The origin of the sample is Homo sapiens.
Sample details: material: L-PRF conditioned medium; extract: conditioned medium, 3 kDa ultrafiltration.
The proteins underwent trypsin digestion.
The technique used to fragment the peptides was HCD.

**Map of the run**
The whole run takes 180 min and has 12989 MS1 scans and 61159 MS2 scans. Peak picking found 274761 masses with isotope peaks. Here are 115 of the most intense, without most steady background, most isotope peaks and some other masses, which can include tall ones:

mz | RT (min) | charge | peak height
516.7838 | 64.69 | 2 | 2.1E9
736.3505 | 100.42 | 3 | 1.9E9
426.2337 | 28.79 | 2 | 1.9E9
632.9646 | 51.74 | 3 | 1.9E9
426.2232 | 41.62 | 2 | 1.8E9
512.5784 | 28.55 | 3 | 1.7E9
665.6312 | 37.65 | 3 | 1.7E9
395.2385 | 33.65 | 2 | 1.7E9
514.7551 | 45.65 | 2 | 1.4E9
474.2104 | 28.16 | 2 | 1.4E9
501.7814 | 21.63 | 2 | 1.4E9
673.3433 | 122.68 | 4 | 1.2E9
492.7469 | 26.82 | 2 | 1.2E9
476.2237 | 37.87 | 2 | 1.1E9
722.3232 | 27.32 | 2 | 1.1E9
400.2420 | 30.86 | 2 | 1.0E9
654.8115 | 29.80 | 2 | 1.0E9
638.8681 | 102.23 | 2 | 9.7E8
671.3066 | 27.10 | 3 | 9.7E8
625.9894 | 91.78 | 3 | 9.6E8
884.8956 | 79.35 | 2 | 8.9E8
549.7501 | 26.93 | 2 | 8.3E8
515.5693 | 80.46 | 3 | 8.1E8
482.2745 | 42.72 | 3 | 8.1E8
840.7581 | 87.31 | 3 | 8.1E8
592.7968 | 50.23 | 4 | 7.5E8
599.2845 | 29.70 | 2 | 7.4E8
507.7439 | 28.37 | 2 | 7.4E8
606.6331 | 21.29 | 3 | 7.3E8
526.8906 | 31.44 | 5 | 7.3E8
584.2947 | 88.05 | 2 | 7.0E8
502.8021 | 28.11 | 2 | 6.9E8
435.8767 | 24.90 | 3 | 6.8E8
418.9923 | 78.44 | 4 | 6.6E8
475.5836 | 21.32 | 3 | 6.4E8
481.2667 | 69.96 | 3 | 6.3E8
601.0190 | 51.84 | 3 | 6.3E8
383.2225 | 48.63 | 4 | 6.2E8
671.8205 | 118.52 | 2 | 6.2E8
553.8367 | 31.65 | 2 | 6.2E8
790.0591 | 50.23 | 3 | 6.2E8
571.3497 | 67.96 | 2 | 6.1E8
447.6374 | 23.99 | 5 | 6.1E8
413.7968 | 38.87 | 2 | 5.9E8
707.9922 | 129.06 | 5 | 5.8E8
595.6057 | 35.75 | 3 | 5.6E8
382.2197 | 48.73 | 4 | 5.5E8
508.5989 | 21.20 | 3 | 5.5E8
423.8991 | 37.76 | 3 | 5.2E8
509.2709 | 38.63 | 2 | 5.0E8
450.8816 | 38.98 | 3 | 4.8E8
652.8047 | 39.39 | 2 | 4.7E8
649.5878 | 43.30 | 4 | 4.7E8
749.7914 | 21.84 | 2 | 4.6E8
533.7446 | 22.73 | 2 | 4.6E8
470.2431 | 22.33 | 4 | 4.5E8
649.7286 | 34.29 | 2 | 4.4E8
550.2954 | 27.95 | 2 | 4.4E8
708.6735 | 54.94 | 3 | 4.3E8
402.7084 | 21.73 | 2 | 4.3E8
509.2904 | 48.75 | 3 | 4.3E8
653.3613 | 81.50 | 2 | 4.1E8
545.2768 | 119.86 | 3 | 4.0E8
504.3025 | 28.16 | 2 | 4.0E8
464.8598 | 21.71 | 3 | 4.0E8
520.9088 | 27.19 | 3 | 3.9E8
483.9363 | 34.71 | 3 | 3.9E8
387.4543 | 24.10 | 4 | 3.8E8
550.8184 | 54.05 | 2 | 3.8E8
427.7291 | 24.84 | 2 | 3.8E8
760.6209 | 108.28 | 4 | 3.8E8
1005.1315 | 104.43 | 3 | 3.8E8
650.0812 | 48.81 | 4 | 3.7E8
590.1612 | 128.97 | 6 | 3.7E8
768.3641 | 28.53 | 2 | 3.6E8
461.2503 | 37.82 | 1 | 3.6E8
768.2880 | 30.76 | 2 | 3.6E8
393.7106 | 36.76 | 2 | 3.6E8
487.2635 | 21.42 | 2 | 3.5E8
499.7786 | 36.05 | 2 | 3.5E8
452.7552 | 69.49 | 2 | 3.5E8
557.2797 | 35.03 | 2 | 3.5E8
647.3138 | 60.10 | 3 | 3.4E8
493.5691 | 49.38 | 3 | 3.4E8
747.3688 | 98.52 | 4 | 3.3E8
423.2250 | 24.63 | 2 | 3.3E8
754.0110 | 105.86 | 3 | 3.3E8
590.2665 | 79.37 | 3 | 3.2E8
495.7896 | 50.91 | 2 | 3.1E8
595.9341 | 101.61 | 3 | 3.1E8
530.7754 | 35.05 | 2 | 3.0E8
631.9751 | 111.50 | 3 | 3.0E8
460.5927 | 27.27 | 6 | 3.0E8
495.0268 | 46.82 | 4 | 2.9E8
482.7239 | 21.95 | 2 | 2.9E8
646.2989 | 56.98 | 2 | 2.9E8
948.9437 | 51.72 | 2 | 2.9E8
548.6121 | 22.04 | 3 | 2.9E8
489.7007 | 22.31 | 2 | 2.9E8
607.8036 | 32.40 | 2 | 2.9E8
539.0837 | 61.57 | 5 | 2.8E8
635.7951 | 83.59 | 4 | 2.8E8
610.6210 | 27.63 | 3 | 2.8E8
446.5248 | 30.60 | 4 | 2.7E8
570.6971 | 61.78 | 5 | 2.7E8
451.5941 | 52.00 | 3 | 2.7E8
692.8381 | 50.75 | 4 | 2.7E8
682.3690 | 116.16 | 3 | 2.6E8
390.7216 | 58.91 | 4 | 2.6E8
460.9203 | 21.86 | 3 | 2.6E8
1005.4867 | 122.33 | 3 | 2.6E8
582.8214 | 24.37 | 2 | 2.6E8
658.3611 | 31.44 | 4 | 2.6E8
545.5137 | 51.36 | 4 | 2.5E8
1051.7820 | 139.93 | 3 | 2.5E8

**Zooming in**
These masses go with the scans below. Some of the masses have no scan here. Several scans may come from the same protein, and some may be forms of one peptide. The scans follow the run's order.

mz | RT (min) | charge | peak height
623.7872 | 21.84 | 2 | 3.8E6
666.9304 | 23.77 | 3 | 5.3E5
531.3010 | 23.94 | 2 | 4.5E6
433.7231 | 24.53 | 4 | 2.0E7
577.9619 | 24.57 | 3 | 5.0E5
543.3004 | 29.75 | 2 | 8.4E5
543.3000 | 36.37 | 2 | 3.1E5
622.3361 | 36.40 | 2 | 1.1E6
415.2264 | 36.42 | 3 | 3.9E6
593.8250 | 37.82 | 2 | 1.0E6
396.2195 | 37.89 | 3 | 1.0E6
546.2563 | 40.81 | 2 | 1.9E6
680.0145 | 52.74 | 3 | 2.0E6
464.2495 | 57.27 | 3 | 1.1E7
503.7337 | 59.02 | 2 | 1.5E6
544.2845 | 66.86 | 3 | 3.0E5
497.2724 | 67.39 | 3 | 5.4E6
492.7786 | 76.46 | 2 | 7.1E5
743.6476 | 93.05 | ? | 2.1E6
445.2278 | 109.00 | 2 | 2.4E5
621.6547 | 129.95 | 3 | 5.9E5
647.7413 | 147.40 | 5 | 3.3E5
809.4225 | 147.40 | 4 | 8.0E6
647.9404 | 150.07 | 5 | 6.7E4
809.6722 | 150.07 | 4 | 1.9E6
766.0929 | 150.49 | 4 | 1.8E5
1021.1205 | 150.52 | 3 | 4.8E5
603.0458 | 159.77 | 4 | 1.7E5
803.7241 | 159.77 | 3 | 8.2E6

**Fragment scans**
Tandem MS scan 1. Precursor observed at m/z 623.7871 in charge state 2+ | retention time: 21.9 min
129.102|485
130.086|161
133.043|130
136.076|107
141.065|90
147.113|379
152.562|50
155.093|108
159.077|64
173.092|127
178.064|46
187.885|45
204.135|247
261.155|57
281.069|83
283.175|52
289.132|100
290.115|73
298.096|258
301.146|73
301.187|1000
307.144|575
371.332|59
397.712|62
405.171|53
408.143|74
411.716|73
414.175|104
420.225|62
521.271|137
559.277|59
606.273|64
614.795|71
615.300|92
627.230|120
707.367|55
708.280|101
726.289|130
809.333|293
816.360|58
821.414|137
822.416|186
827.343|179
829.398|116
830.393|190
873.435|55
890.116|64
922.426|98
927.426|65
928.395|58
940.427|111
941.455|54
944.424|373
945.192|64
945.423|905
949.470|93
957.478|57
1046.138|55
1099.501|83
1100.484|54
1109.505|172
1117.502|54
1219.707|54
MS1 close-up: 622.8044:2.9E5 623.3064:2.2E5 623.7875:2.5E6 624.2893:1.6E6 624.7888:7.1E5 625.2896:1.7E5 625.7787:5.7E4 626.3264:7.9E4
Annotation: y1 +K at 147.113; y2 +C(cam) at 307.144; y3 +I at 420.225; y4 +T at 521.271; y6 +SV at 707.367; y7 +N at 821.414; y8 +Q at 949.470; y9 +C(cam) at 1109.505; b2 +HC(cam) at 298.096; b5 +QNS at 627.230; b6 +V at 726.289; b7 +T at 827.343; b7++ at 414.175; b8 +I at 940.427; y1-H2O at 129.102; y1-NH3 at 130.086; y2-H2O at 289.132; y2-NH3 at 290.115; b3-H2O at 408.143; b6-H2O at 708.280; b7-H2O at 809.333; b7-H2O++ at 405.171; b8-H2O at 922.426; imm. C(cam) at 133.043
Candidate sequences:
1) HC(cam)QNSVTIC(cam)K (0.99)
From: Thrombospondin-1 (THBS1, P07996)

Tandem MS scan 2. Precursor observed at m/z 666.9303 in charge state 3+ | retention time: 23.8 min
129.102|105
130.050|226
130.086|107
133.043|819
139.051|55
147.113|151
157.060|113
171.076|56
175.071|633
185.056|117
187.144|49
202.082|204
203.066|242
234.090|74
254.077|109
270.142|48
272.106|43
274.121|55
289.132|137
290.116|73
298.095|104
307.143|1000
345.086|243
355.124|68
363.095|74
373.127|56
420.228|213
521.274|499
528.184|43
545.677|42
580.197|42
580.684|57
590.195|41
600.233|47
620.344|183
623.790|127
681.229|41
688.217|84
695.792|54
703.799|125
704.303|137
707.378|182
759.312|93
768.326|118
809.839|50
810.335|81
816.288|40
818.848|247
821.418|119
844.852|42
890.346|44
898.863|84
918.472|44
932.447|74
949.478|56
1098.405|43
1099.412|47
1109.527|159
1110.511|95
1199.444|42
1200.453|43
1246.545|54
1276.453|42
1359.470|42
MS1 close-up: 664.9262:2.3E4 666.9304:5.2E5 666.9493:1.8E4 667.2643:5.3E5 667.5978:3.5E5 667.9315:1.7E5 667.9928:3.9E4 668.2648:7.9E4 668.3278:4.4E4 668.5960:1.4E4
Relative to scan 1, the neutral mass is about 752.21 Da heavier. Shared peaks include that scan's y1, y2, y3, y4, y6, y7 and y8.
Annotation: y1 +K at 147.113; y2 +C(cam) at 307.143; y3 +I at 420.228; y4 +T at 521.274; y5 +V at 620.344; y6 +S at 707.378; y7 +N at 821.418; y8 +Q at 949.478; y10++ +HC(cam) at 623.790; y11++ +C(cam) at 703.799; y12++ +E at 768.326; y13++ +T at 818.848; y14++ +C(cam) at 898.863; b2 +DS at 203.066; b3 +C(cam) at 363.095; y1-H2O at 129.102; y1-NH3 at 130.086; y2-H2O at 289.132; y2-NH3 at 290.116; y8-NH3 at 932.447; y12-H2O++ at 759.312; y13-H2O++ at 809.839; y13-NH3++ at 810.335; y14-NH3++ at 890.346; b2-H2O at 185.056; b3-H2O at 345.086; b9-H2O++ at 580.684; a2 at 175.071; int. NS at 202.082; int. IC(cam) at 274.121; int. C(cam)H at 298.095; int. TEC(cam)H at 528.184; imm. C(cam) at 133.043; y11++ iso1 at 704.303
Candidate sequences:
1) DSC(cam)TEC(cam)HC(cam)QNSVTIC(cam)K (0.99)
From: Thrombospondin-1 (THBS1, P07996)

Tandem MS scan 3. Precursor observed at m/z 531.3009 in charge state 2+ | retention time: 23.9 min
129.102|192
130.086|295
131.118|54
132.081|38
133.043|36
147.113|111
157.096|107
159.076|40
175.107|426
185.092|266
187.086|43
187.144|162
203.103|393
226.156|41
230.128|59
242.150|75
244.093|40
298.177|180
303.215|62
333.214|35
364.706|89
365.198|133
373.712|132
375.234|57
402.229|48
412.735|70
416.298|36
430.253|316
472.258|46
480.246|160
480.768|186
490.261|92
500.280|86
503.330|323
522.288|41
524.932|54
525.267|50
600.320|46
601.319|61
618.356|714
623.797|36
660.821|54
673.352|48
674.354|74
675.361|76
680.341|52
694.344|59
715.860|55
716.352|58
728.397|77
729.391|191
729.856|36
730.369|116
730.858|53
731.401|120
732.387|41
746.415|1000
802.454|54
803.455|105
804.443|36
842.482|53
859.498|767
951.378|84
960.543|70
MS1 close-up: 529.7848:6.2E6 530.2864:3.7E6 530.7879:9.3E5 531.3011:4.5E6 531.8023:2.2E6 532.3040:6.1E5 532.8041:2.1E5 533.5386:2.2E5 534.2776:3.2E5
Annotation: y1 +K at 147.113; y2 +R at 303.215; y3 +I at 416.298; y4 +S at 503.330; y5 +D at 618.356; y6 +Q at 746.415; y6++ at 373.712; y7 +L at 859.498; y7++ at 430.253; y8 +T at 960.543; b2 +TT at 203.103; y1-H2O at 129.102; y1-NH3 at 130.086; y6-NH3 at 729.391; y6-H2O++ at 364.706; y6-NH3++ at 365.198; b2-H2O at 185.092; b3-H2O at 298.177; a2 at 175.107; int. LQ at 242.150; int. QD at 244.093
Candidate sequences:
1) TTLQDSIRK (0.99)
From: Thrombospondin-1 (THBS1, P07996)

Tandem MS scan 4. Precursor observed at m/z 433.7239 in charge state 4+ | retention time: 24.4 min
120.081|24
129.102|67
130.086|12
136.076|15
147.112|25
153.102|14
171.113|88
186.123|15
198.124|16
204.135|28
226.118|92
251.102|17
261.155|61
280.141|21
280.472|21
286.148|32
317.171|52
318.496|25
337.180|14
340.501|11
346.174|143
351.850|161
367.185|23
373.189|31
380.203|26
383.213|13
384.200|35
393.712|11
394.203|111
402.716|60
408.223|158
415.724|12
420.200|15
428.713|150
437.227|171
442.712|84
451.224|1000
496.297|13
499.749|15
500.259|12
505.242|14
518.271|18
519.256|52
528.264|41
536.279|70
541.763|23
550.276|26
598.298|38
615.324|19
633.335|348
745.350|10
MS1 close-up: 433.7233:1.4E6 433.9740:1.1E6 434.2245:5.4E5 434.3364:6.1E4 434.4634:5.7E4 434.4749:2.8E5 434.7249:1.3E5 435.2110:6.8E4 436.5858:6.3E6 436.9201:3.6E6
Annotation: y1 +K at 147.112; y2 +G at 204.135; y3 +G at 261.155; y4 +F at 408.223; y5 +Q at 536.279; y6 +P at 633.335; y6++ at 317.171; b5++ at 337.180; b6++ +N at 394.203; b7++ +N at 451.224; b8++ +P at 499.749; b9++ +T at 550.276; b9+++ at 367.185; y1-H2O at 129.102; y1-NH3 at 130.086; y2-H2O at 186.123; y5-NH3 at 519.256; b3-NH3 at 383.213; b4-NH3 at 496.297; b7-NH3++ at 442.712; b9-NH3++ at 541.763; int. PQ-CO at 198.124; int. PQ at 226.118; int. PQF at 373.189; imm. F at 120.081
Candidate sequences:
1) RSRLC(cam)NNPTPQFGGK (0.99)
From: Thrombospondin-1 (THBS1, P07996)

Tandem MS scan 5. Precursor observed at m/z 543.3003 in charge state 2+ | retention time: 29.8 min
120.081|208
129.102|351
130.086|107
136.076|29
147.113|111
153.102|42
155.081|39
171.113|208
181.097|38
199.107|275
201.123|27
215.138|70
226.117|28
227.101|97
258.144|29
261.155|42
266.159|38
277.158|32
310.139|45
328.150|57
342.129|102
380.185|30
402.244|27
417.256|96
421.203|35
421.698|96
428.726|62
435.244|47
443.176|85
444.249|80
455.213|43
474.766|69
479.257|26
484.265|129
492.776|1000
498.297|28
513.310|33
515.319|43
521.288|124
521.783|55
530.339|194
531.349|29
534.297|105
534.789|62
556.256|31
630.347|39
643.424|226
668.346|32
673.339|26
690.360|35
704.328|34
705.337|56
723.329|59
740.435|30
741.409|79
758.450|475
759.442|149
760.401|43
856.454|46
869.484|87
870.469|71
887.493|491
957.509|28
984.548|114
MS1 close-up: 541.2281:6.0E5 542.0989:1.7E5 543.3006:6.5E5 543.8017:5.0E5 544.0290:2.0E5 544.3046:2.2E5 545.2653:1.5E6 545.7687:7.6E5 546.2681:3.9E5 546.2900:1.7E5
Annotation: y1 +K at 147.113; y2 +N at 261.155; y3 +R at 417.256; y4 +L at 530.339; y5 +I at 643.424; y6 +D at 758.450; y7 +E at 887.493; y7++ at 444.249; y8 +P at 984.548; y8++ at 492.776; b2 +TP at 199.107; b3 +E at 328.150; b4 +D at 443.176; b5 +I at 556.256; y1-H2O at 129.102; y1-NH3 at 130.086; y4-NH3 at 513.310; y6-H2O at 740.435; y7-H2O at 869.484; y7-NH3 at 870.469; y7-H2O++ at 435.244; y8-NH3++ at 484.265; b2-H2O at 181.097; b3-H2O at 310.139; a2 at 171.113; precursor-H2O++ at 534.297; precursor-NH3++ at 534.789; int. PE at 227.101; int. PED at 342.129; int. PEDI at 455.213
Candidate sequences:
1) TPEDILRNK (0.99)
From: Thrombospondin-1 (THBS1, P07996)

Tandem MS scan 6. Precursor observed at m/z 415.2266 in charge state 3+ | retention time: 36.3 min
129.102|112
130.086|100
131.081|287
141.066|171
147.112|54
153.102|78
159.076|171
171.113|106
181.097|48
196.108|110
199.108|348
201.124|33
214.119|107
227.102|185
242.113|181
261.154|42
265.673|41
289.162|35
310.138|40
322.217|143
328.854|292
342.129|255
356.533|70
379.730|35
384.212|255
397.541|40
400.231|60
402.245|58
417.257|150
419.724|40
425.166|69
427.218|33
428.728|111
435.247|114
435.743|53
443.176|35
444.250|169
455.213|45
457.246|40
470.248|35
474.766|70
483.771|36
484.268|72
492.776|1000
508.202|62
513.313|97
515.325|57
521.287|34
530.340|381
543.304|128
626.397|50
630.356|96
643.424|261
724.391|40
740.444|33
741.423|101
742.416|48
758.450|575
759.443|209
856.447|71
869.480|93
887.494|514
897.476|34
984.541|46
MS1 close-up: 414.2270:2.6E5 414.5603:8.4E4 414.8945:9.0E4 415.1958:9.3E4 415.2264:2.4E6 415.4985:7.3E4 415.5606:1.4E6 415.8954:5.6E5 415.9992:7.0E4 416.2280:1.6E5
Against scan 5, this peptide measures about 158.07 Da heavier. Recurring here: that scan's y3, y4, y5, y6, y7, y7++, y8 and y8++.
Annotation: y1 +K at 147.112; y2 +N at 261.154; y2++ at 131.081; y3 +R at 417.257; y4 +L at 530.340; y4++ at 265.673; y5 +I at 643.424; y5++ at 322.217; y6 +D at 758.450; y6++ at 379.730; y7 +E at 887.494; y7++ at 444.250; y8 +P at 984.541; y8++ at 492.776; y8+++ at 328.854; y9++ +T at 543.304; b2 +GT at 159.076; y1-H2O at 129.102; y1-NH3 at 130.086; y3-NH3 at 400.231; y4-NH3 at 513.313; y5-NH3 at 626.397; y6-H2O at 740.444; y6-NH3 at 741.423; y7-H2O at 869.480; y7-H2O++ at 435.247; y8-H2O++ at 483.771; y8-NH3++ at 484.268; b2-H2O at 141.066; b3-H2O at 242.113; int. TP-CO at 171.113; int. TP-H2O at 181.097; int. TP at 199.108; int. PE at 227.102; int. PED at 342.129; int. TPED at 443.176; int. PEDI at 455.213
Candidate sequences:
1) GTTPEDILRNK (0.99)
From: Thrombospondin-1 (THBS1, P07996)

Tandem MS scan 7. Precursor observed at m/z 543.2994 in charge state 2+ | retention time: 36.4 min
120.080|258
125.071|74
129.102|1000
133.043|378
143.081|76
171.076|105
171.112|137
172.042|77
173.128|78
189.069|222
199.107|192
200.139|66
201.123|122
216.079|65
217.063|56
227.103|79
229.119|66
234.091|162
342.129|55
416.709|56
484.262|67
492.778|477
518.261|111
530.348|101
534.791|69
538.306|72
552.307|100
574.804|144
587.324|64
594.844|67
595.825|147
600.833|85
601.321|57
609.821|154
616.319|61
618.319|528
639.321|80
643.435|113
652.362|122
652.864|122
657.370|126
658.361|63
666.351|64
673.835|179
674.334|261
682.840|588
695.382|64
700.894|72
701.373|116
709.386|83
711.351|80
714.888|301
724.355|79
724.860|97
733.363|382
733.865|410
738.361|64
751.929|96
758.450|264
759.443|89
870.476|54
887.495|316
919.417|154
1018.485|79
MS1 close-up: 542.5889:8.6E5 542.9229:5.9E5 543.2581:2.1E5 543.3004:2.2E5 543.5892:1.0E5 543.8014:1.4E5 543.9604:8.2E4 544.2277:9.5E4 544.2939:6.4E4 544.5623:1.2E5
The same precursor as scan 5, but 7 min later. The peaks in common include scan 5's b2, y4, y5, y6, y7 and y8++.
Annotation: y4 at 530.348; y5 +I at 643.435; y6 +D at 758.450; y7 +E at 887.495; y8++ +P at 492.778; b2 +TP at 199.107; y1-H2O at 129.102; y7-NH3 at 870.476; y8-NH3++ at 484.262; a2 at 171.112; precursor-NH3++ at 534.791
Candidate sequences:
1) TPEDILRNK (0.99)
From: Thrombospondin-1 (THBS1, P07996)

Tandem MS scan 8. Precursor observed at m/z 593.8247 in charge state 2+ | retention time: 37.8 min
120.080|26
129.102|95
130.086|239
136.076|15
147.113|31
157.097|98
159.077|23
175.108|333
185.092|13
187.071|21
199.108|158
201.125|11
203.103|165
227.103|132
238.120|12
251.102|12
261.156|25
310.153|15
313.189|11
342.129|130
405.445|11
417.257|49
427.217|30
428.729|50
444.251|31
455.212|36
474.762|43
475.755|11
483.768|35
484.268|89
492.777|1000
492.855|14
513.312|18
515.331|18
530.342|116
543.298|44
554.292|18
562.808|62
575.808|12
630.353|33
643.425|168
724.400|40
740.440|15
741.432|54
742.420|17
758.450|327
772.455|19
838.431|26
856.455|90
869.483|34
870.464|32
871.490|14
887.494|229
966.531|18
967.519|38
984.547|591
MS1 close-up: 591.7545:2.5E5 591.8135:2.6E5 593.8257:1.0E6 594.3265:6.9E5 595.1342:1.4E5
Against scan 6, this peptide measures about 57.02 Da lighter. The peaks in common include that scan's y4, y5, y6, y7, y7++, y8, y8++ and y9++.
Annotation: y1 +K at 147.113; y2 +N at 261.156; y3 +R at 417.257; y4 +L at 530.342; y5 +I at 643.425; y6 +D at 758.450; y7 +E at 887.494; y7++ at 444.251; y8 +P at 984.547; y8++ at 492.777; y9++ +T at 543.298; b2 +TT at 203.103; y1-H2O at 129.102; y1-NH3 at 130.086; y4-NH3 at 513.312; y6-H2O at 740.440; y6-NH3 at 741.432; y7-H2O at 869.483; y7-NH3 at 870.464; y8-H2O at 966.531; y8-NH3 at 967.519; y8-H2O++ at 483.768; y8-NH3++ at 484.268; b2-H2O at 185.092; a2 at 175.108; int. TP at 199.108; int. PE at 227.103; int. PED at 342.129; int. PEDI at 455.212; int. PEDILR at 724.400
Candidate sequences:
1) TTPEDILRNK (0.99)
From: Thrombospondin-1 (THBS1, P07996)

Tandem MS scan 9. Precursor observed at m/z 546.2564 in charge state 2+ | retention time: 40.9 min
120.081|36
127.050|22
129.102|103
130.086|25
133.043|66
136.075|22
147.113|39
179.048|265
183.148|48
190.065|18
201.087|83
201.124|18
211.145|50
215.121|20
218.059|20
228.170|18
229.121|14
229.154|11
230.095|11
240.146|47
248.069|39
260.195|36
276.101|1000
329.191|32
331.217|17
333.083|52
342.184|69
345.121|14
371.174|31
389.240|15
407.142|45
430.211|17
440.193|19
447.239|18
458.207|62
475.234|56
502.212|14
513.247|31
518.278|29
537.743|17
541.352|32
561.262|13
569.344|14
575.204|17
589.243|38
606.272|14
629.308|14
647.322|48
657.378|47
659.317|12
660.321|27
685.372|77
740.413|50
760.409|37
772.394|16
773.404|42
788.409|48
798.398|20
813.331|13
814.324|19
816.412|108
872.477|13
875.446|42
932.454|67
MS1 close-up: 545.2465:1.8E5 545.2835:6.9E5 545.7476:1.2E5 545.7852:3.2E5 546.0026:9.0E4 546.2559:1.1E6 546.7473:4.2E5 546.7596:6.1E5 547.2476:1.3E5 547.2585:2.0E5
Annotation: y1 +C(cam) at 179.048; y2 +P at 276.101; y3 +M at 407.142; b2 +KV at 228.170; b4 +SC(cam) at 475.234; b6 +PI at 685.372; b7 +M at 816.412; y4-H2O at 502.212; b2-NH3 at 211.145; b4-NH3 at 458.207; b7-H2O at 798.398; a4 at 447.239; a6 at 657.378; precursor-NH3++ at 537.743; int. SC(cam) at 248.069; int. PIM at 342.184; int. SC(cam)P at 345.121; int. C(cam)PI at 371.174; imm. C(cam) at 133.043
Candidate sequences:
1) KVSC(cam)PIMPC(cam) (0.98)
From: Thrombospondin-1 (THBS1, P07996)

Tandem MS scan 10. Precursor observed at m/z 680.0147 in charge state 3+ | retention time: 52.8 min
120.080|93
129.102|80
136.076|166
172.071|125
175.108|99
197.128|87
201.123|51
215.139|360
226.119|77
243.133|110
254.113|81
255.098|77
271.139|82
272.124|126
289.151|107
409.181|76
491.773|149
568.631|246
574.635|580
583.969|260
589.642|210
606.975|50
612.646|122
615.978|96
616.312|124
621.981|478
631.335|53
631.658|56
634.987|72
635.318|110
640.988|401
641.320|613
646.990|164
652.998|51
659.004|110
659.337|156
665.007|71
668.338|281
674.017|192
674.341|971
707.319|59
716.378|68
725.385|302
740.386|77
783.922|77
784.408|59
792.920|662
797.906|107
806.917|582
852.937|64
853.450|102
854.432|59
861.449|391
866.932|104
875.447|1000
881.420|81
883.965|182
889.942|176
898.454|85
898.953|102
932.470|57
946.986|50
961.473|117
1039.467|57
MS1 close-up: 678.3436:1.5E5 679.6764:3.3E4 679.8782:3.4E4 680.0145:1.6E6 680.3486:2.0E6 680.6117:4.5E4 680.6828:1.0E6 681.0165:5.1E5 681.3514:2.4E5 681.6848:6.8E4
Annotation: y2 +GV at 175.108; y3 +N at 289.151; y15++ at 898.454; b2 +EL at 243.133; b8++ at 491.773; b12++ at 725.385; b13++ +Y at 806.917; b14++ +H at 875.447; b15++ +N at 932.470; y3-H2O at 271.139; y3-NH3 at 272.124; y4-NH3 at 409.181; y9-NH3 at 1039.467; y15-NH3++ at 889.942; b12-H2O++ at 716.378; b13-H2O++ at 797.906; b14-NH3++ at 866.932; a2 at 215.139; precursor-H2O+++ at 674.017; precursor-NH3+++ at 674.341; int. NG at 172.071; imm. Y at 136.076; y15++ iso1 at 898.953
Candidate sequences:
1) ELANELRRPPLC(cam)YHNGV (0.80)
From: Thrombospondin-1 (THBS1, P07996), if the peptide is right

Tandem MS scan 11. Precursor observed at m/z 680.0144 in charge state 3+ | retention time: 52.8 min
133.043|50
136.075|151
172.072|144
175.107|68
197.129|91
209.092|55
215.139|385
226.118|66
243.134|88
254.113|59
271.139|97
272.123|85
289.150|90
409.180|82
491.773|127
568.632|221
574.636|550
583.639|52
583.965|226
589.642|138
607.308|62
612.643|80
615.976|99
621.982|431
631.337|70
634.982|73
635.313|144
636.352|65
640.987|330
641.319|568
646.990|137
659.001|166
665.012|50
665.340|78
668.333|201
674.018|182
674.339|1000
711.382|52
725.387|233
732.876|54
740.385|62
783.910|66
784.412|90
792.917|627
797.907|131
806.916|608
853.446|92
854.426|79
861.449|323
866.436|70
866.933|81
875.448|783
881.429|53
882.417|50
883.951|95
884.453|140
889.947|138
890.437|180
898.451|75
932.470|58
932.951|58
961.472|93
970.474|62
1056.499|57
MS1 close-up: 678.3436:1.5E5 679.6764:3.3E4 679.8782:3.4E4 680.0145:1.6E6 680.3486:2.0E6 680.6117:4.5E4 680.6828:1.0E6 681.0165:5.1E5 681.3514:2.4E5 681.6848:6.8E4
Annotation: y2 +GV at 175.107; y3 +N at 289.150; y9 at 1056.499; y15++ at 898.451; b2 +EL at 243.134; b8++ at 491.773; b12++ at 725.387; b13++ +Y at 806.916; b14++ +H at 875.448; b15++ +N at 932.470; y3-H2O at 271.139; y3-NH3 at 272.123; y4-NH3 at 409.180; y12-NH3++ at 732.876; y14-NH3++ at 854.426; y15-NH3++ at 889.947; b13-H2O++ at 797.907; b14-H2O++ at 866.436; b14-NH3++ at 866.933; a2 at 215.139; precursor-H2O+++ at 674.018; precursor-NH3+++ at 674.339; int. NG at 172.072; imm. C(cam) at 133.043; imm. Y at 136.075
Candidate sequences:
1) ELANELRRPPLC(cam)YHNGV (0.65)
From: Thrombospondin-1 (THBS1, P07996), if the peptide is right

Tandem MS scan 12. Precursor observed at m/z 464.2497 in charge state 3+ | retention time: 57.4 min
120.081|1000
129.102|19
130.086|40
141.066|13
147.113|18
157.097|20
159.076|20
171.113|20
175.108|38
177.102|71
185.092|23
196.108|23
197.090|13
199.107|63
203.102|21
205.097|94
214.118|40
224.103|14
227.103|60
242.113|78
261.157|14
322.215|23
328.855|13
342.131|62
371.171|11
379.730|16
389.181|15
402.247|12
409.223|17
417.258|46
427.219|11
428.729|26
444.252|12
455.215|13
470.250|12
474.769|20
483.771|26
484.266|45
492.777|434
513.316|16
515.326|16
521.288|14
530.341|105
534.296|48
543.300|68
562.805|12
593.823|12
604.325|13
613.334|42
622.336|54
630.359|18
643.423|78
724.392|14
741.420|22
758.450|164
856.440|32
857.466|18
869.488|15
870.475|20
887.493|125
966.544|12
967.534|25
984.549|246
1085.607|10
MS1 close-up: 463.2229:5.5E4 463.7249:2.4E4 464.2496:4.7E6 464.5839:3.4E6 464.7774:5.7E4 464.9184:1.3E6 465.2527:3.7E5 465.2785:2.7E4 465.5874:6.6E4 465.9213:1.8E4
Against scan 6, the neutral mass is about 147.07 Da heavier. Recurring here: that scan's y5++, y6, y6++, y7, y7++, y8, y8++ and y9++.
Annotation: y1 +K at 147.113; y2 +N at 261.157; y3 +R at 417.258; y4 +L at 530.341; y5 +I at 643.423; y5++ at 322.215; y6 +D at 758.450; y6++ at 379.730; y7 +E at 887.493; y7++ at 444.252; y8 +P at 984.549; y8++ at 492.777; y9++ +T at 543.300; y10++ +T at 593.823; y11++ +G at 622.336; b2 +FG at 205.097; y1-H2O at 129.102; y1-NH3 at 130.086; y4-NH3 at 513.316; y6-NH3 at 741.420; y7-H2O at 869.488; y7-NH3 at 870.475; y8-H2O at 966.544; y8-H2O++ at 483.771; y8-NH3++ at 484.266; y9-H2O++ at 534.296; y11-H2O++ at 613.334; b4-H2O at 389.181; a2 at 177.102; int. GT-H2O at 141.066; int. GT at 159.076; int. TP-CO at 171.113; int. TT-CO at 175.108; int. TT-H2O at 185.092; int. TP at 199.107; int. TT at 203.102; int. PE at 227.103; int. PED at 342.131; int. PEDI at 455.215; imm. F at 120.081
Candidate sequences:
1) FGTTPEDILRNK (0.99)
From: Thrombospondin-1 (THBS1, P07996)

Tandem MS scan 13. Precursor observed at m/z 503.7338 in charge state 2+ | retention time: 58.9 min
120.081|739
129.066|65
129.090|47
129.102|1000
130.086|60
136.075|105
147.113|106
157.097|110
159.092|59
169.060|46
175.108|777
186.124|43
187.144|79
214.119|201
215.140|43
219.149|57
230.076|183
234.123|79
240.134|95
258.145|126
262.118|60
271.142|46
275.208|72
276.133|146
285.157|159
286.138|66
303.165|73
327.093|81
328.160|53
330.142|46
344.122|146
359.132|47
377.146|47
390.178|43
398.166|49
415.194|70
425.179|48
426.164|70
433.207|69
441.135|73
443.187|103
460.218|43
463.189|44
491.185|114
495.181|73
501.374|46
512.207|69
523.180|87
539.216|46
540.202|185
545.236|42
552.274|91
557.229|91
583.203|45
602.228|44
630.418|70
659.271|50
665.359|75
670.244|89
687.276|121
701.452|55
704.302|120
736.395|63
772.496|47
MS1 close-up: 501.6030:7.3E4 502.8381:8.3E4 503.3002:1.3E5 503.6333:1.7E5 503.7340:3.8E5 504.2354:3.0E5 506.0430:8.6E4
Annotation: y2 +GV at 175.108; y3 +Q at 303.165; b3 +GGV at 214.119; b4 +N at 328.160; b5 +D at 443.187; b6 +N at 557.229; b7 +F at 704.302; y2-H2O at 157.097; y3-H2O at 285.157; y3-NH3 at 286.138; y4-NH3 at 433.207; b5-H2O at 425.179; b5-NH3 at 426.164; b6-H2O at 539.216; b6-NH3 at 540.202; b7-NH3 at 687.276; a3 at 186.124; a5 at 415.194; int. GVN at 271.142; int. NDN at 344.122; int. DNF at 377.146; int. NFQ at 390.178; int. NDNF at 491.185; imm. F at 120.081
Candidate sequences:
1) GGVNDNFQGV (0.99)
From: Thrombospondin-1 (THBS1, P07996)

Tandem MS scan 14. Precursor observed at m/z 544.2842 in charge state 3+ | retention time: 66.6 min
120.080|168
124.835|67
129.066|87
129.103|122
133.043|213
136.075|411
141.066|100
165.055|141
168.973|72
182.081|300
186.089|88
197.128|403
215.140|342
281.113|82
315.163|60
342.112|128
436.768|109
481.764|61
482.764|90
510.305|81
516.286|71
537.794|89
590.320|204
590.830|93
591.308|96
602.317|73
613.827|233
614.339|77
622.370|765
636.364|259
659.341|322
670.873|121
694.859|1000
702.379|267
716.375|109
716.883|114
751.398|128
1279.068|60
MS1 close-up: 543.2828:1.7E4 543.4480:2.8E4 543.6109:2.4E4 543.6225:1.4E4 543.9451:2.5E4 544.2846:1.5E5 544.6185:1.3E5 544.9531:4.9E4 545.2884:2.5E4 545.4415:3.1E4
Annotation: y1 +Y at 182.081; y2 +C(cam) at 342.112; y8++ at 537.794; y9++ +E at 602.317; y10++ +N at 659.341; y11++ +A at 694.859; y12++ +L at 751.398; b8-H2O++ at 482.764; b11-H2O++ at 636.364; b12-H2O++ at 716.375; a2 at 215.140; int. AN at 186.089; imm. C(cam) at 133.043; imm. Y at 136.075; b12-H2O++ iso1 at 716.883
Candidate sequences:
1) ELANELRRPPLC(cam)Y (0.99)
From: Thrombospondin-1 (THBS1, P07996)

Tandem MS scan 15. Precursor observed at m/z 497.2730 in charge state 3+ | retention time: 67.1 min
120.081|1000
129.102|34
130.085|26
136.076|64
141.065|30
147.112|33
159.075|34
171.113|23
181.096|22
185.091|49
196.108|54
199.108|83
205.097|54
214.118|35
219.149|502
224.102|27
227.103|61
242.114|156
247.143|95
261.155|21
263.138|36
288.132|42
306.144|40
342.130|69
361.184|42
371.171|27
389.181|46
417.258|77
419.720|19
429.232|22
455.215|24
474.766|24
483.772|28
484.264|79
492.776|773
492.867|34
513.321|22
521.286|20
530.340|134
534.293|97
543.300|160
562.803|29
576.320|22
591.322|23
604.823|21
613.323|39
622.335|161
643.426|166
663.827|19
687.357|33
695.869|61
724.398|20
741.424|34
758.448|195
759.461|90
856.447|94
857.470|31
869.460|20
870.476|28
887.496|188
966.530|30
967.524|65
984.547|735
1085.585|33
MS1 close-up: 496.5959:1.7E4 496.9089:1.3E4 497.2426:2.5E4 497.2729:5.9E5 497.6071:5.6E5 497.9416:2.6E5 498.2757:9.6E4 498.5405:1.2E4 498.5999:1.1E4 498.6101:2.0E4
Compared with scan 12, this peptide measures about 99.07 Da heavier. The peaks in common include that scan's y4, y5, y6, y7, y8, y8++, y9++ and y11++.
Annotation: y1 +K at 147.112; y2 +N at 261.155; y3 +R at 417.258; y4 +L at 530.340; y5 +I at 643.426; y6 +D at 758.448; y7 +E at 887.496; y8 +P at 984.547; y8++ at 492.776; y9 +T at 1085.585; y9++ at 543.300; y11++ +GT at 622.335; y12++ +F at 695.869; b2 +VF at 247.143; y1-H2O at 129.102; y1-NH3 at 130.085; y6-NH3 at 741.424; y8-H2O at 966.530; y8-NH3 at 967.524; y8-H2O++ at 483.772; y8-NH3++ at 484.264; y9-H2O++ at 534.293; y12-NH3++ at 687.357; a2 at 219.149; int. GT-H2O at 141.065; int. GT at 159.075; int. TP-CO at 171.113; int. TP-H2O at 181.096; int. TP at 199.108; int. FG at 205.097; int. PE at 227.103; int. FGT-H2O at 288.132; int. FGT at 306.144; int. PED at 342.130; int. PEDI at 455.215; int. PEDILR at 724.398; imm. F at 120.081
Candidate sequences:
1) VFGTTPEDILRNK (0.99)
From: Thrombospondin-1 (THBS1, P07996)

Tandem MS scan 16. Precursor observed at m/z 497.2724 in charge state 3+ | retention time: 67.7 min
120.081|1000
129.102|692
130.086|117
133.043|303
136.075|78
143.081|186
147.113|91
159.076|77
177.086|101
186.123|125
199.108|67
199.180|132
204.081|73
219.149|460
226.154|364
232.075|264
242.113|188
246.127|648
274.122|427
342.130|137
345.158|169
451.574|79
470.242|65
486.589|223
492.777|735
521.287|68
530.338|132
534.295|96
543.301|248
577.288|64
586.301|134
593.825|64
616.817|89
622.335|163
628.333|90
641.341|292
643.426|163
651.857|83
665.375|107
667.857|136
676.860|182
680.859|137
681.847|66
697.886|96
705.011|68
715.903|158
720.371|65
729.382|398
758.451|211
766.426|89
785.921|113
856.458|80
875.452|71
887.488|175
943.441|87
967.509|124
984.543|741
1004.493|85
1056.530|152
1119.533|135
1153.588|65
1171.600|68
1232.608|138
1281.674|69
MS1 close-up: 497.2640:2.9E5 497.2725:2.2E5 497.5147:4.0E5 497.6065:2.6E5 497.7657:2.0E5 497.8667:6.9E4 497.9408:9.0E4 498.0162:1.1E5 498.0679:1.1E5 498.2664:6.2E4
The same precursor as scan 15. Shared peaks include scan 15's y4, y5, y6, y7, y8, y8++, y9++ and y11++.
Annotation: y1 +K at 147.113; y4 +LRN at 530.338; y5 +I at 643.426; y6 +D at 758.451; y7 +E at 887.488; y8 +P at 984.543; y8++ at 492.777; y9++ +T at 543.301; y10++ +T at 593.825; y11++ +G at 622.335; y1-H2O at 129.102; y1-NH3 at 130.086; y9-H2O++ at 534.295; a2 at 219.149; int. PED at 342.130; imm. F at 120.081
Candidate sequences:
1) VFGTTPEDILRNK (0.99)
From: Thrombospondin-1 (THBS1, P07996)

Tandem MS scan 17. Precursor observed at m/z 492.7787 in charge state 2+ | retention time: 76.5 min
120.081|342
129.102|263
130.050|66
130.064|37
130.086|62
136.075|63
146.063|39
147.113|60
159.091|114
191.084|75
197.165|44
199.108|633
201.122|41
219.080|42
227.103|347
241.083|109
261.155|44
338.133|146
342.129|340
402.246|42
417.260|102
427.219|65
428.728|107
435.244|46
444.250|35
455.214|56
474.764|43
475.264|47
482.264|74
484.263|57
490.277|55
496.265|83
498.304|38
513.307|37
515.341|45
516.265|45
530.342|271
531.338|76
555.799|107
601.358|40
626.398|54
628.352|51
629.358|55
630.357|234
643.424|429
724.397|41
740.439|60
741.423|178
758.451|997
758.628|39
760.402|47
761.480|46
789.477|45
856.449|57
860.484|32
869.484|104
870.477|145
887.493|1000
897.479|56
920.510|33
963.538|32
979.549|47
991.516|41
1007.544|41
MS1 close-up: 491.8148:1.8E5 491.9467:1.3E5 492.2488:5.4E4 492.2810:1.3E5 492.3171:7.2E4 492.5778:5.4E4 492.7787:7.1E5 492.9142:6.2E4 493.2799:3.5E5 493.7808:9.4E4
Against scan 7, the neutral mass is about 101.04 Da lighter. The peaks in common include scan 7's y4, y5, y6 and y7.
Annotation: y1 +K at 147.113; y2 +N at 261.155; y3 +R at 417.260; y4 +L at 530.342; y5 +I at 643.424; y6 +D at 758.451; y7 +E at 887.493; y7++ at 444.250; b2 +PE at 227.103; b3 +D at 342.129; b4 +I at 455.214; b6 +LR at 724.397; y1-H2O at 129.102; y1-NH3 at 130.086; y5-NH3 at 626.398; y6-H2O at 740.439; y6-NH3 at 741.423; y7-H2O at 869.484; y7-H2O++ at 435.244; a2 at 199.108; a4 at 427.219; precursor-NH3++ at 484.263; int. DILR at 498.304
Candidate sequences:
1) PEDILRNK (0.99)
From: Thrombospondin-1 (THBS1, P07996)

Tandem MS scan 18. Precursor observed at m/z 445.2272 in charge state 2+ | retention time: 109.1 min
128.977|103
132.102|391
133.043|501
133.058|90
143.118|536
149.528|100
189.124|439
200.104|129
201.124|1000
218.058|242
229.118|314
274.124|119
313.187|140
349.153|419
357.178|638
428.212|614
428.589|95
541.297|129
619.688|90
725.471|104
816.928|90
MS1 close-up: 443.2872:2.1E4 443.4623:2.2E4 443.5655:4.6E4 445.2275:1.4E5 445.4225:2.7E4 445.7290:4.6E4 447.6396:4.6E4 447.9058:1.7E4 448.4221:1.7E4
Annotation: y1 +I at 132.102; y2 +G at 189.124; y3 +C(cam) at 349.153; b2 +DL at 229.118; b3 +Q at 357.178; b4 +A at 428.212; b5 +I at 541.297; a2 at 201.124; int. QA at 200.104; int. C(cam)G at 218.058; int. IC(cam) at 274.124; int. LQA at 313.187; imm. C(cam) at 133.043
Candidate sequences:
1) DLQAIC(cam)GI (0.99)
From: Thrombospondin-1 (THBS1, P07996)

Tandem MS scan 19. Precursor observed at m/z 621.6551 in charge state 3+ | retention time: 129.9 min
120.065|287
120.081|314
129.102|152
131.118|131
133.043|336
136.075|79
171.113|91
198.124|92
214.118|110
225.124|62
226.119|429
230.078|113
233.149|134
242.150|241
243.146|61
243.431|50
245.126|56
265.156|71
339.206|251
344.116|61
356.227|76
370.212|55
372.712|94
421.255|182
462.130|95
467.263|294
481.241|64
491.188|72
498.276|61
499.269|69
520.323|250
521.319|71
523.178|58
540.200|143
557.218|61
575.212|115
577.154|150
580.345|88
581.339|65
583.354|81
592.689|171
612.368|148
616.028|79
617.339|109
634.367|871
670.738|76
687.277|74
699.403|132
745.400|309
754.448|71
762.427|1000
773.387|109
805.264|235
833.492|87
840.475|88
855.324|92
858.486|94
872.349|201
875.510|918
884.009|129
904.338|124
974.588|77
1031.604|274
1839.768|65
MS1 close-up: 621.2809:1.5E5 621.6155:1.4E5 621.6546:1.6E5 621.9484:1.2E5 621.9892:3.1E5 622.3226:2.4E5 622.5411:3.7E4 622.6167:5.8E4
Annotation: y2 +FV at 265.156; y3 +R at 421.255; y4 +V at 520.323; y5 +N at 634.367; y6 +Q at 762.427; y7 +L at 875.510; y8 +V at 974.588; y9 +G at 1031.604; b3 +GGV at 214.118; y5-NH3 at 617.339; y6-NH3 at 745.400; y7-NH3 at 858.486; b6-NH3 at 540.200; b7-NH3 at 687.277; b9-NH3 at 872.349; int. ND at 230.078; int. LQ at 242.150; int. NDNF at 491.188; int. QNVR at 498.276; imm. F at 120.081
Candidate sequences:
1) GGVNDNFQGVLQNVRFV (0.99)
From: Thrombospondin-1 (THBS1, P07996)

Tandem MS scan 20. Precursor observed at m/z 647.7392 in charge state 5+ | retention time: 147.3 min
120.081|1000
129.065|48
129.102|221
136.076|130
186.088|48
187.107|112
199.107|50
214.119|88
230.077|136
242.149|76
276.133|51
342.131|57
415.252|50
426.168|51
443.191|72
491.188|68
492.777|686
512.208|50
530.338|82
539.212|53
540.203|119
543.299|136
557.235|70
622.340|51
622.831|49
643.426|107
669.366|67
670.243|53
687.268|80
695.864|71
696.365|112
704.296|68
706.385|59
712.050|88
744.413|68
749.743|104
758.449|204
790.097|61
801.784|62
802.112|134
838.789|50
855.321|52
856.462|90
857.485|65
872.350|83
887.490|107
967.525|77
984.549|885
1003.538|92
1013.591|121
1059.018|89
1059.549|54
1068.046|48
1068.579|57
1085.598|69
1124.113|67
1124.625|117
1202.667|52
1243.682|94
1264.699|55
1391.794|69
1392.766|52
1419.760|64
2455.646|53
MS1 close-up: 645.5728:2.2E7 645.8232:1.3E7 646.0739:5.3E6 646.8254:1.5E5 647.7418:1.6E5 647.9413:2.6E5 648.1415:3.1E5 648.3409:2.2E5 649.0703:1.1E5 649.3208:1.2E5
Compared with scan 15, this peptide measures about 1744.86 Da heavier. The peaks in common include scan 15's y6, y7, y8, y8++, y9, y9++, y11++ and y12++.
Annotation: y4 at 530.338; y5 +I at 643.426; y6 +D at 758.449; y7 +E at 887.490; y8 +P at 984.549; y8++ at 492.777; y9 +T at 1085.598; y9++ at 543.299; y11 +GT at 1243.682; y11++ at 622.340; y12++ +F at 695.864; y17++ at 1003.538; y17+++ at 669.366; y18+++ +Q at 712.050; y19++ +L at 1124.113; y19+++ at 749.743; y21+++ +GV at 801.784; b3 +GGV at 214.119; b5 +ND at 443.191; b6 +N at 557.235; b7 +F at 704.296; y1-H2O at 129.102; y8-NH3 at 967.525; y9-NH3 at 1068.579; b5-NH3 at 426.168; b6-H2O at 539.212; b6-NH3 at 540.203; b7-NH3 at 687.268; b9-NH3 at 872.350; int. QG at 186.088; int. TP at 199.107; int. ND at 230.077; int. LQ at 242.149; int. FQ at 276.133; int. PED at 342.131; int. NDNF at 491.188; imm. F at 120.081; y12++ iso1 at 696.365; y21+++ iso1 at 802.112
Candidate sequences:
1) GGVNDNFQGVLQNVRFVFGTTPEDILRNK (0.99)
From: Thrombospondin-1 (THBS1, P07996)

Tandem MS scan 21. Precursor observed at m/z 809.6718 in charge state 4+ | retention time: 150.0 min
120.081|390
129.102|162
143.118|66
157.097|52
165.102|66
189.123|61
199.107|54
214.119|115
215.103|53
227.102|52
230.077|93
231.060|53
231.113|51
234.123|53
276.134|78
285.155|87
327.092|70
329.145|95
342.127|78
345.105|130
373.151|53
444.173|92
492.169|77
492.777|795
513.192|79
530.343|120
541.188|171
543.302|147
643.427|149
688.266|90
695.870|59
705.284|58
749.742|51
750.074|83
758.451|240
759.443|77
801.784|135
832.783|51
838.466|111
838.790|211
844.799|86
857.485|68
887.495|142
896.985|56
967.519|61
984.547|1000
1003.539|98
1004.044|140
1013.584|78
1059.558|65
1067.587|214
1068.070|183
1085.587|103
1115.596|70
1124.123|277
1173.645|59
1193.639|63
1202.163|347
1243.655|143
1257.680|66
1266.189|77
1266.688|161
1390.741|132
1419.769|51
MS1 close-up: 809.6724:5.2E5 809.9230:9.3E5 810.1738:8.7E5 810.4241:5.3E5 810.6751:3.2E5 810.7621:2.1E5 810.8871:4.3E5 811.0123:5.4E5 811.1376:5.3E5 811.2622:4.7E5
Against scan 20, the neutral mass is about 1.00 Da heavier. Shared peaks include scan 20's y9, y9++, y11, y12++, y17++, y19++, y19+++ and y21+++. Moved by the same mass: scan 20's b7 to 705.284.
Annotation: y4 at 530.343; y5 +I at 643.427; y6 +D at 758.451; y7 +E at 887.495; y8 +P at 984.547; y8++ at 492.777; y9 +T at 1085.587; y9++ at 543.302; y11 +GT at 1243.655; y12 +F at 1390.741; y12++ at 695.870; y15++ +RFV at 896.985; y17++ +NV at 1003.539; y18++ +Q at 1067.587; y19++ +L at 1124.123; y19+++ at 749.742; y20++ +V at 1173.645; y21++ +G at 1202.163; y21+++ at 801.784; y22++ +Q at 1266.189; b3 +GGV at 214.119; b4 +N(deam) at 329.145; b5 +D at 444.173; b7 +NF at 705.284; y1-H2O at 129.102; y8-NH3 at 967.519; y19-NH3++ at 1115.596; y21-NH3++ at 1193.639; y22-NH3++ at 1257.680; b6-NH3 at 541.188; b7-NH3 at 688.266; int. GV at 157.097; int. TP at 199.107; int. VN(deam) at 215.103; int. PE at 227.102; int. DN at 230.077; int. N(deam)D at 231.060; int. FQ at 276.134; int. QGV at 285.155; int. PED at 342.127; int. N(deam)DN at 345.105; int. N(deam)DNF at 492.169; imm. F at 120.081; y19+++ iso1 at 750.074; y17++ iso1 at 1004.044; y22++ iso1 at 1266.688
Candidate sequences:
1) GGVN(deam)DNFQGVLQNVRFVFGTTPEDILRNK (0.90)
From: Thrombospondin-1 (THBS1, P07996)

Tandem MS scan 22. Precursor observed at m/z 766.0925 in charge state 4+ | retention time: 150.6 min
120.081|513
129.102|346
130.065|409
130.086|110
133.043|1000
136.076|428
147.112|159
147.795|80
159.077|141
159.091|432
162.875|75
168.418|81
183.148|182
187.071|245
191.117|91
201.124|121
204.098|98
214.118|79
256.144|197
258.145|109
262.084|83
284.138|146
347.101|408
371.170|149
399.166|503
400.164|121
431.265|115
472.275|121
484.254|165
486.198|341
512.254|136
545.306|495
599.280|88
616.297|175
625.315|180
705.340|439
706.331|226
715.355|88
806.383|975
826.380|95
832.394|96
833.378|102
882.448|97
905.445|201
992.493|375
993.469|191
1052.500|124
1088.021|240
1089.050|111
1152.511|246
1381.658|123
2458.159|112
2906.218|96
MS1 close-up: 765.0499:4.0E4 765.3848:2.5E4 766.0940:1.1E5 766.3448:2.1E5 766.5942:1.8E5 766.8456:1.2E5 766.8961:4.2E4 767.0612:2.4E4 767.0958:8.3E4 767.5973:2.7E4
Annotation: y1 +K at 147.112; y4 +GVQ at 431.265; y6 +GG at 545.306; y7 +C(cam) at 705.340; y8 +T at 806.383; y9 +V at 905.445; y10 +S at 992.493; y11 +C(cam) at 1152.511; y15++ at 832.394; b2 +DA at 187.071; b3 +C(cam) at 347.101; y1-H2O at 129.102; y1-NH3 at 130.086; y2-NH3 at 258.145; a2 at 159.077; int. GGV at 214.118; int. PWS at 371.170; int. PWD at 399.166; int. SPWD at 486.198; int. PWDI at 512.254; imm. C(cam) at 133.043; imm. W at 159.091
Candidate sequences:
1) DAC(cam)PINGGWGPWSPWDIC(cam)SVTC(cam)GGGVQK (0.90)
From: Thrombospondin-1 (THBS1, P07996)

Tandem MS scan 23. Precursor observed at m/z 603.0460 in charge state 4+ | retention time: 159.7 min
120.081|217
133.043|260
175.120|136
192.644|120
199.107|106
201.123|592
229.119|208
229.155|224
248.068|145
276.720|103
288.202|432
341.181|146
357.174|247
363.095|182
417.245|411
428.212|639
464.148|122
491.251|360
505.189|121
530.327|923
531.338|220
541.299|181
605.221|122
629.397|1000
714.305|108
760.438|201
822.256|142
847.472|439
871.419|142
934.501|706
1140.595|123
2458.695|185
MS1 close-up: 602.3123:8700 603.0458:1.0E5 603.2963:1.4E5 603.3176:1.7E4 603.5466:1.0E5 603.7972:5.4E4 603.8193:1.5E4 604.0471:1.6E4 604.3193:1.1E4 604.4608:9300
Against scan 18, this peptide measures about 1519.72 Da heavier. The peaks in common include scan 18's b2, b3, b4 and b5.
Annotation: y1 +R at 175.120; y2 +L at 288.202; y3 +E at 417.245; y4 +L at 530.327; y5 +V at 629.397; y6 +M at 760.438; y7 +S at 847.472; y8 +S at 934.501; b2 +DL at 229.119; b3 +Q at 357.174; b4 +A at 428.212; b5 +I at 541.299; b8 +C(cam)GI at 871.419; a2 at 201.123; int. SC(cam) at 248.068; int. SC(cam)D at 363.095; imm. C(cam) at 133.043
Candidate sequences:
1) DLQAIC(cam)GISC(cam)DELSSMVLELR (0.99)
From: Thrombospondin-1 (THBS1, P07996)

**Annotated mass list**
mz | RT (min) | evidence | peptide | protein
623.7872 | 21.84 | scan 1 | HC(cam)QNSVTIC(cam)K | THBS1
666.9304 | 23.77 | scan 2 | DSC(cam)TEC(cam)HC(cam)QNSVTIC(cam)K | THBS1
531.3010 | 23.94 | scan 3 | TTLQDSIRK | THBS1
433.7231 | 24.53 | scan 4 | RSRLC(cam)NNPTPQFGGK | THBS1
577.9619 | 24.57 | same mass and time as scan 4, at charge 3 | RSRLC(cam)NNPTPQFGGK | THBS1
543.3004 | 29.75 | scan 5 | TPEDILRNK | THBS1
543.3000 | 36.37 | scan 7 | TPEDILRNK | THBS1
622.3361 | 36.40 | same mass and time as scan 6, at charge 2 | GTTPEDILRNK | THBS1
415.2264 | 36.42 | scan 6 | GTTPEDILRNK | THBS1
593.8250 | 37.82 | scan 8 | TTPEDILRNK | THBS1
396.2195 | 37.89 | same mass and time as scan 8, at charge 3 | TTPEDILRNK | THBS1
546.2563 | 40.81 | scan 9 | KVSC(cam)PIMPC(cam) | THBS1
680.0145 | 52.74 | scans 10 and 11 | ELANELRRPPLC(cam)YHNGV (uncertain) | THBS1, if the peptide is right
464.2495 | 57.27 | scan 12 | FGTTPEDILRNK | THBS1
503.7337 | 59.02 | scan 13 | GGVNDNFQGV | THBS1
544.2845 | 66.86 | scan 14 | ELANELRRPPLC(cam)Y | THBS1
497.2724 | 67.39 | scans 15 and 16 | VFGTTPEDILRNK | THBS1
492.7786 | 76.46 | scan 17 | PEDILRNK | THBS1
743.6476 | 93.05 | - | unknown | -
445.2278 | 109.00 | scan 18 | DLQAIC(cam)GI | THBS1
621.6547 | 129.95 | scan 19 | GGVNDNFQGVLQNVRFV | THBS1
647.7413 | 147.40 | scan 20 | GGVNDNFQGVLQNVRFVFGTTPEDILRNK | THBS1
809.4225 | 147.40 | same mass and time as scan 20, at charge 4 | GGVNDNFQGVLQNVRFVFGTTPEDILRNK | THBS1
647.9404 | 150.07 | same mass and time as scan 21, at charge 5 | GGVN(deam)DNFQGVLQNVRFVFGTTPEDILRNK | THBS1
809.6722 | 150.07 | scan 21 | GGVN(deam)DNFQGVLQNVRFVFGTTPEDILRNK | THBS1
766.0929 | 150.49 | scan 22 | DAC(cam)PINGGWGPWSPWDIC(cam)SVTC(cam)GGGVQK | THBS1
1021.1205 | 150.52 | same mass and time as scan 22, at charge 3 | DAC(cam)PINGGWGPWSPWDIC(cam)SVTC(cam)GGGVQK | THBS1
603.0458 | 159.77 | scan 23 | DLQAIC(cam)GISC(cam)DELSSMVLELR | THBS1
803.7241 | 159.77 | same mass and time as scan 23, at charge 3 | DLQAIC(cam)GISC(cam)DELSSMVLELR | THBS1

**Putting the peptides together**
- Scans 1, 2, 3, 4, 5, 6, 7, 8, 9, 12, 13, 14, 15, 16, 17, 18, 19, 20, 21, 22 and 23: 18 peptides of Thrombospondin-1 (THBS1, P07996). These scans cover residues 202-230, 265-285, 292-300, 307-319, 334-358 and 487-529 of its 1170 residues. Scans 10 and 11 may belong here too.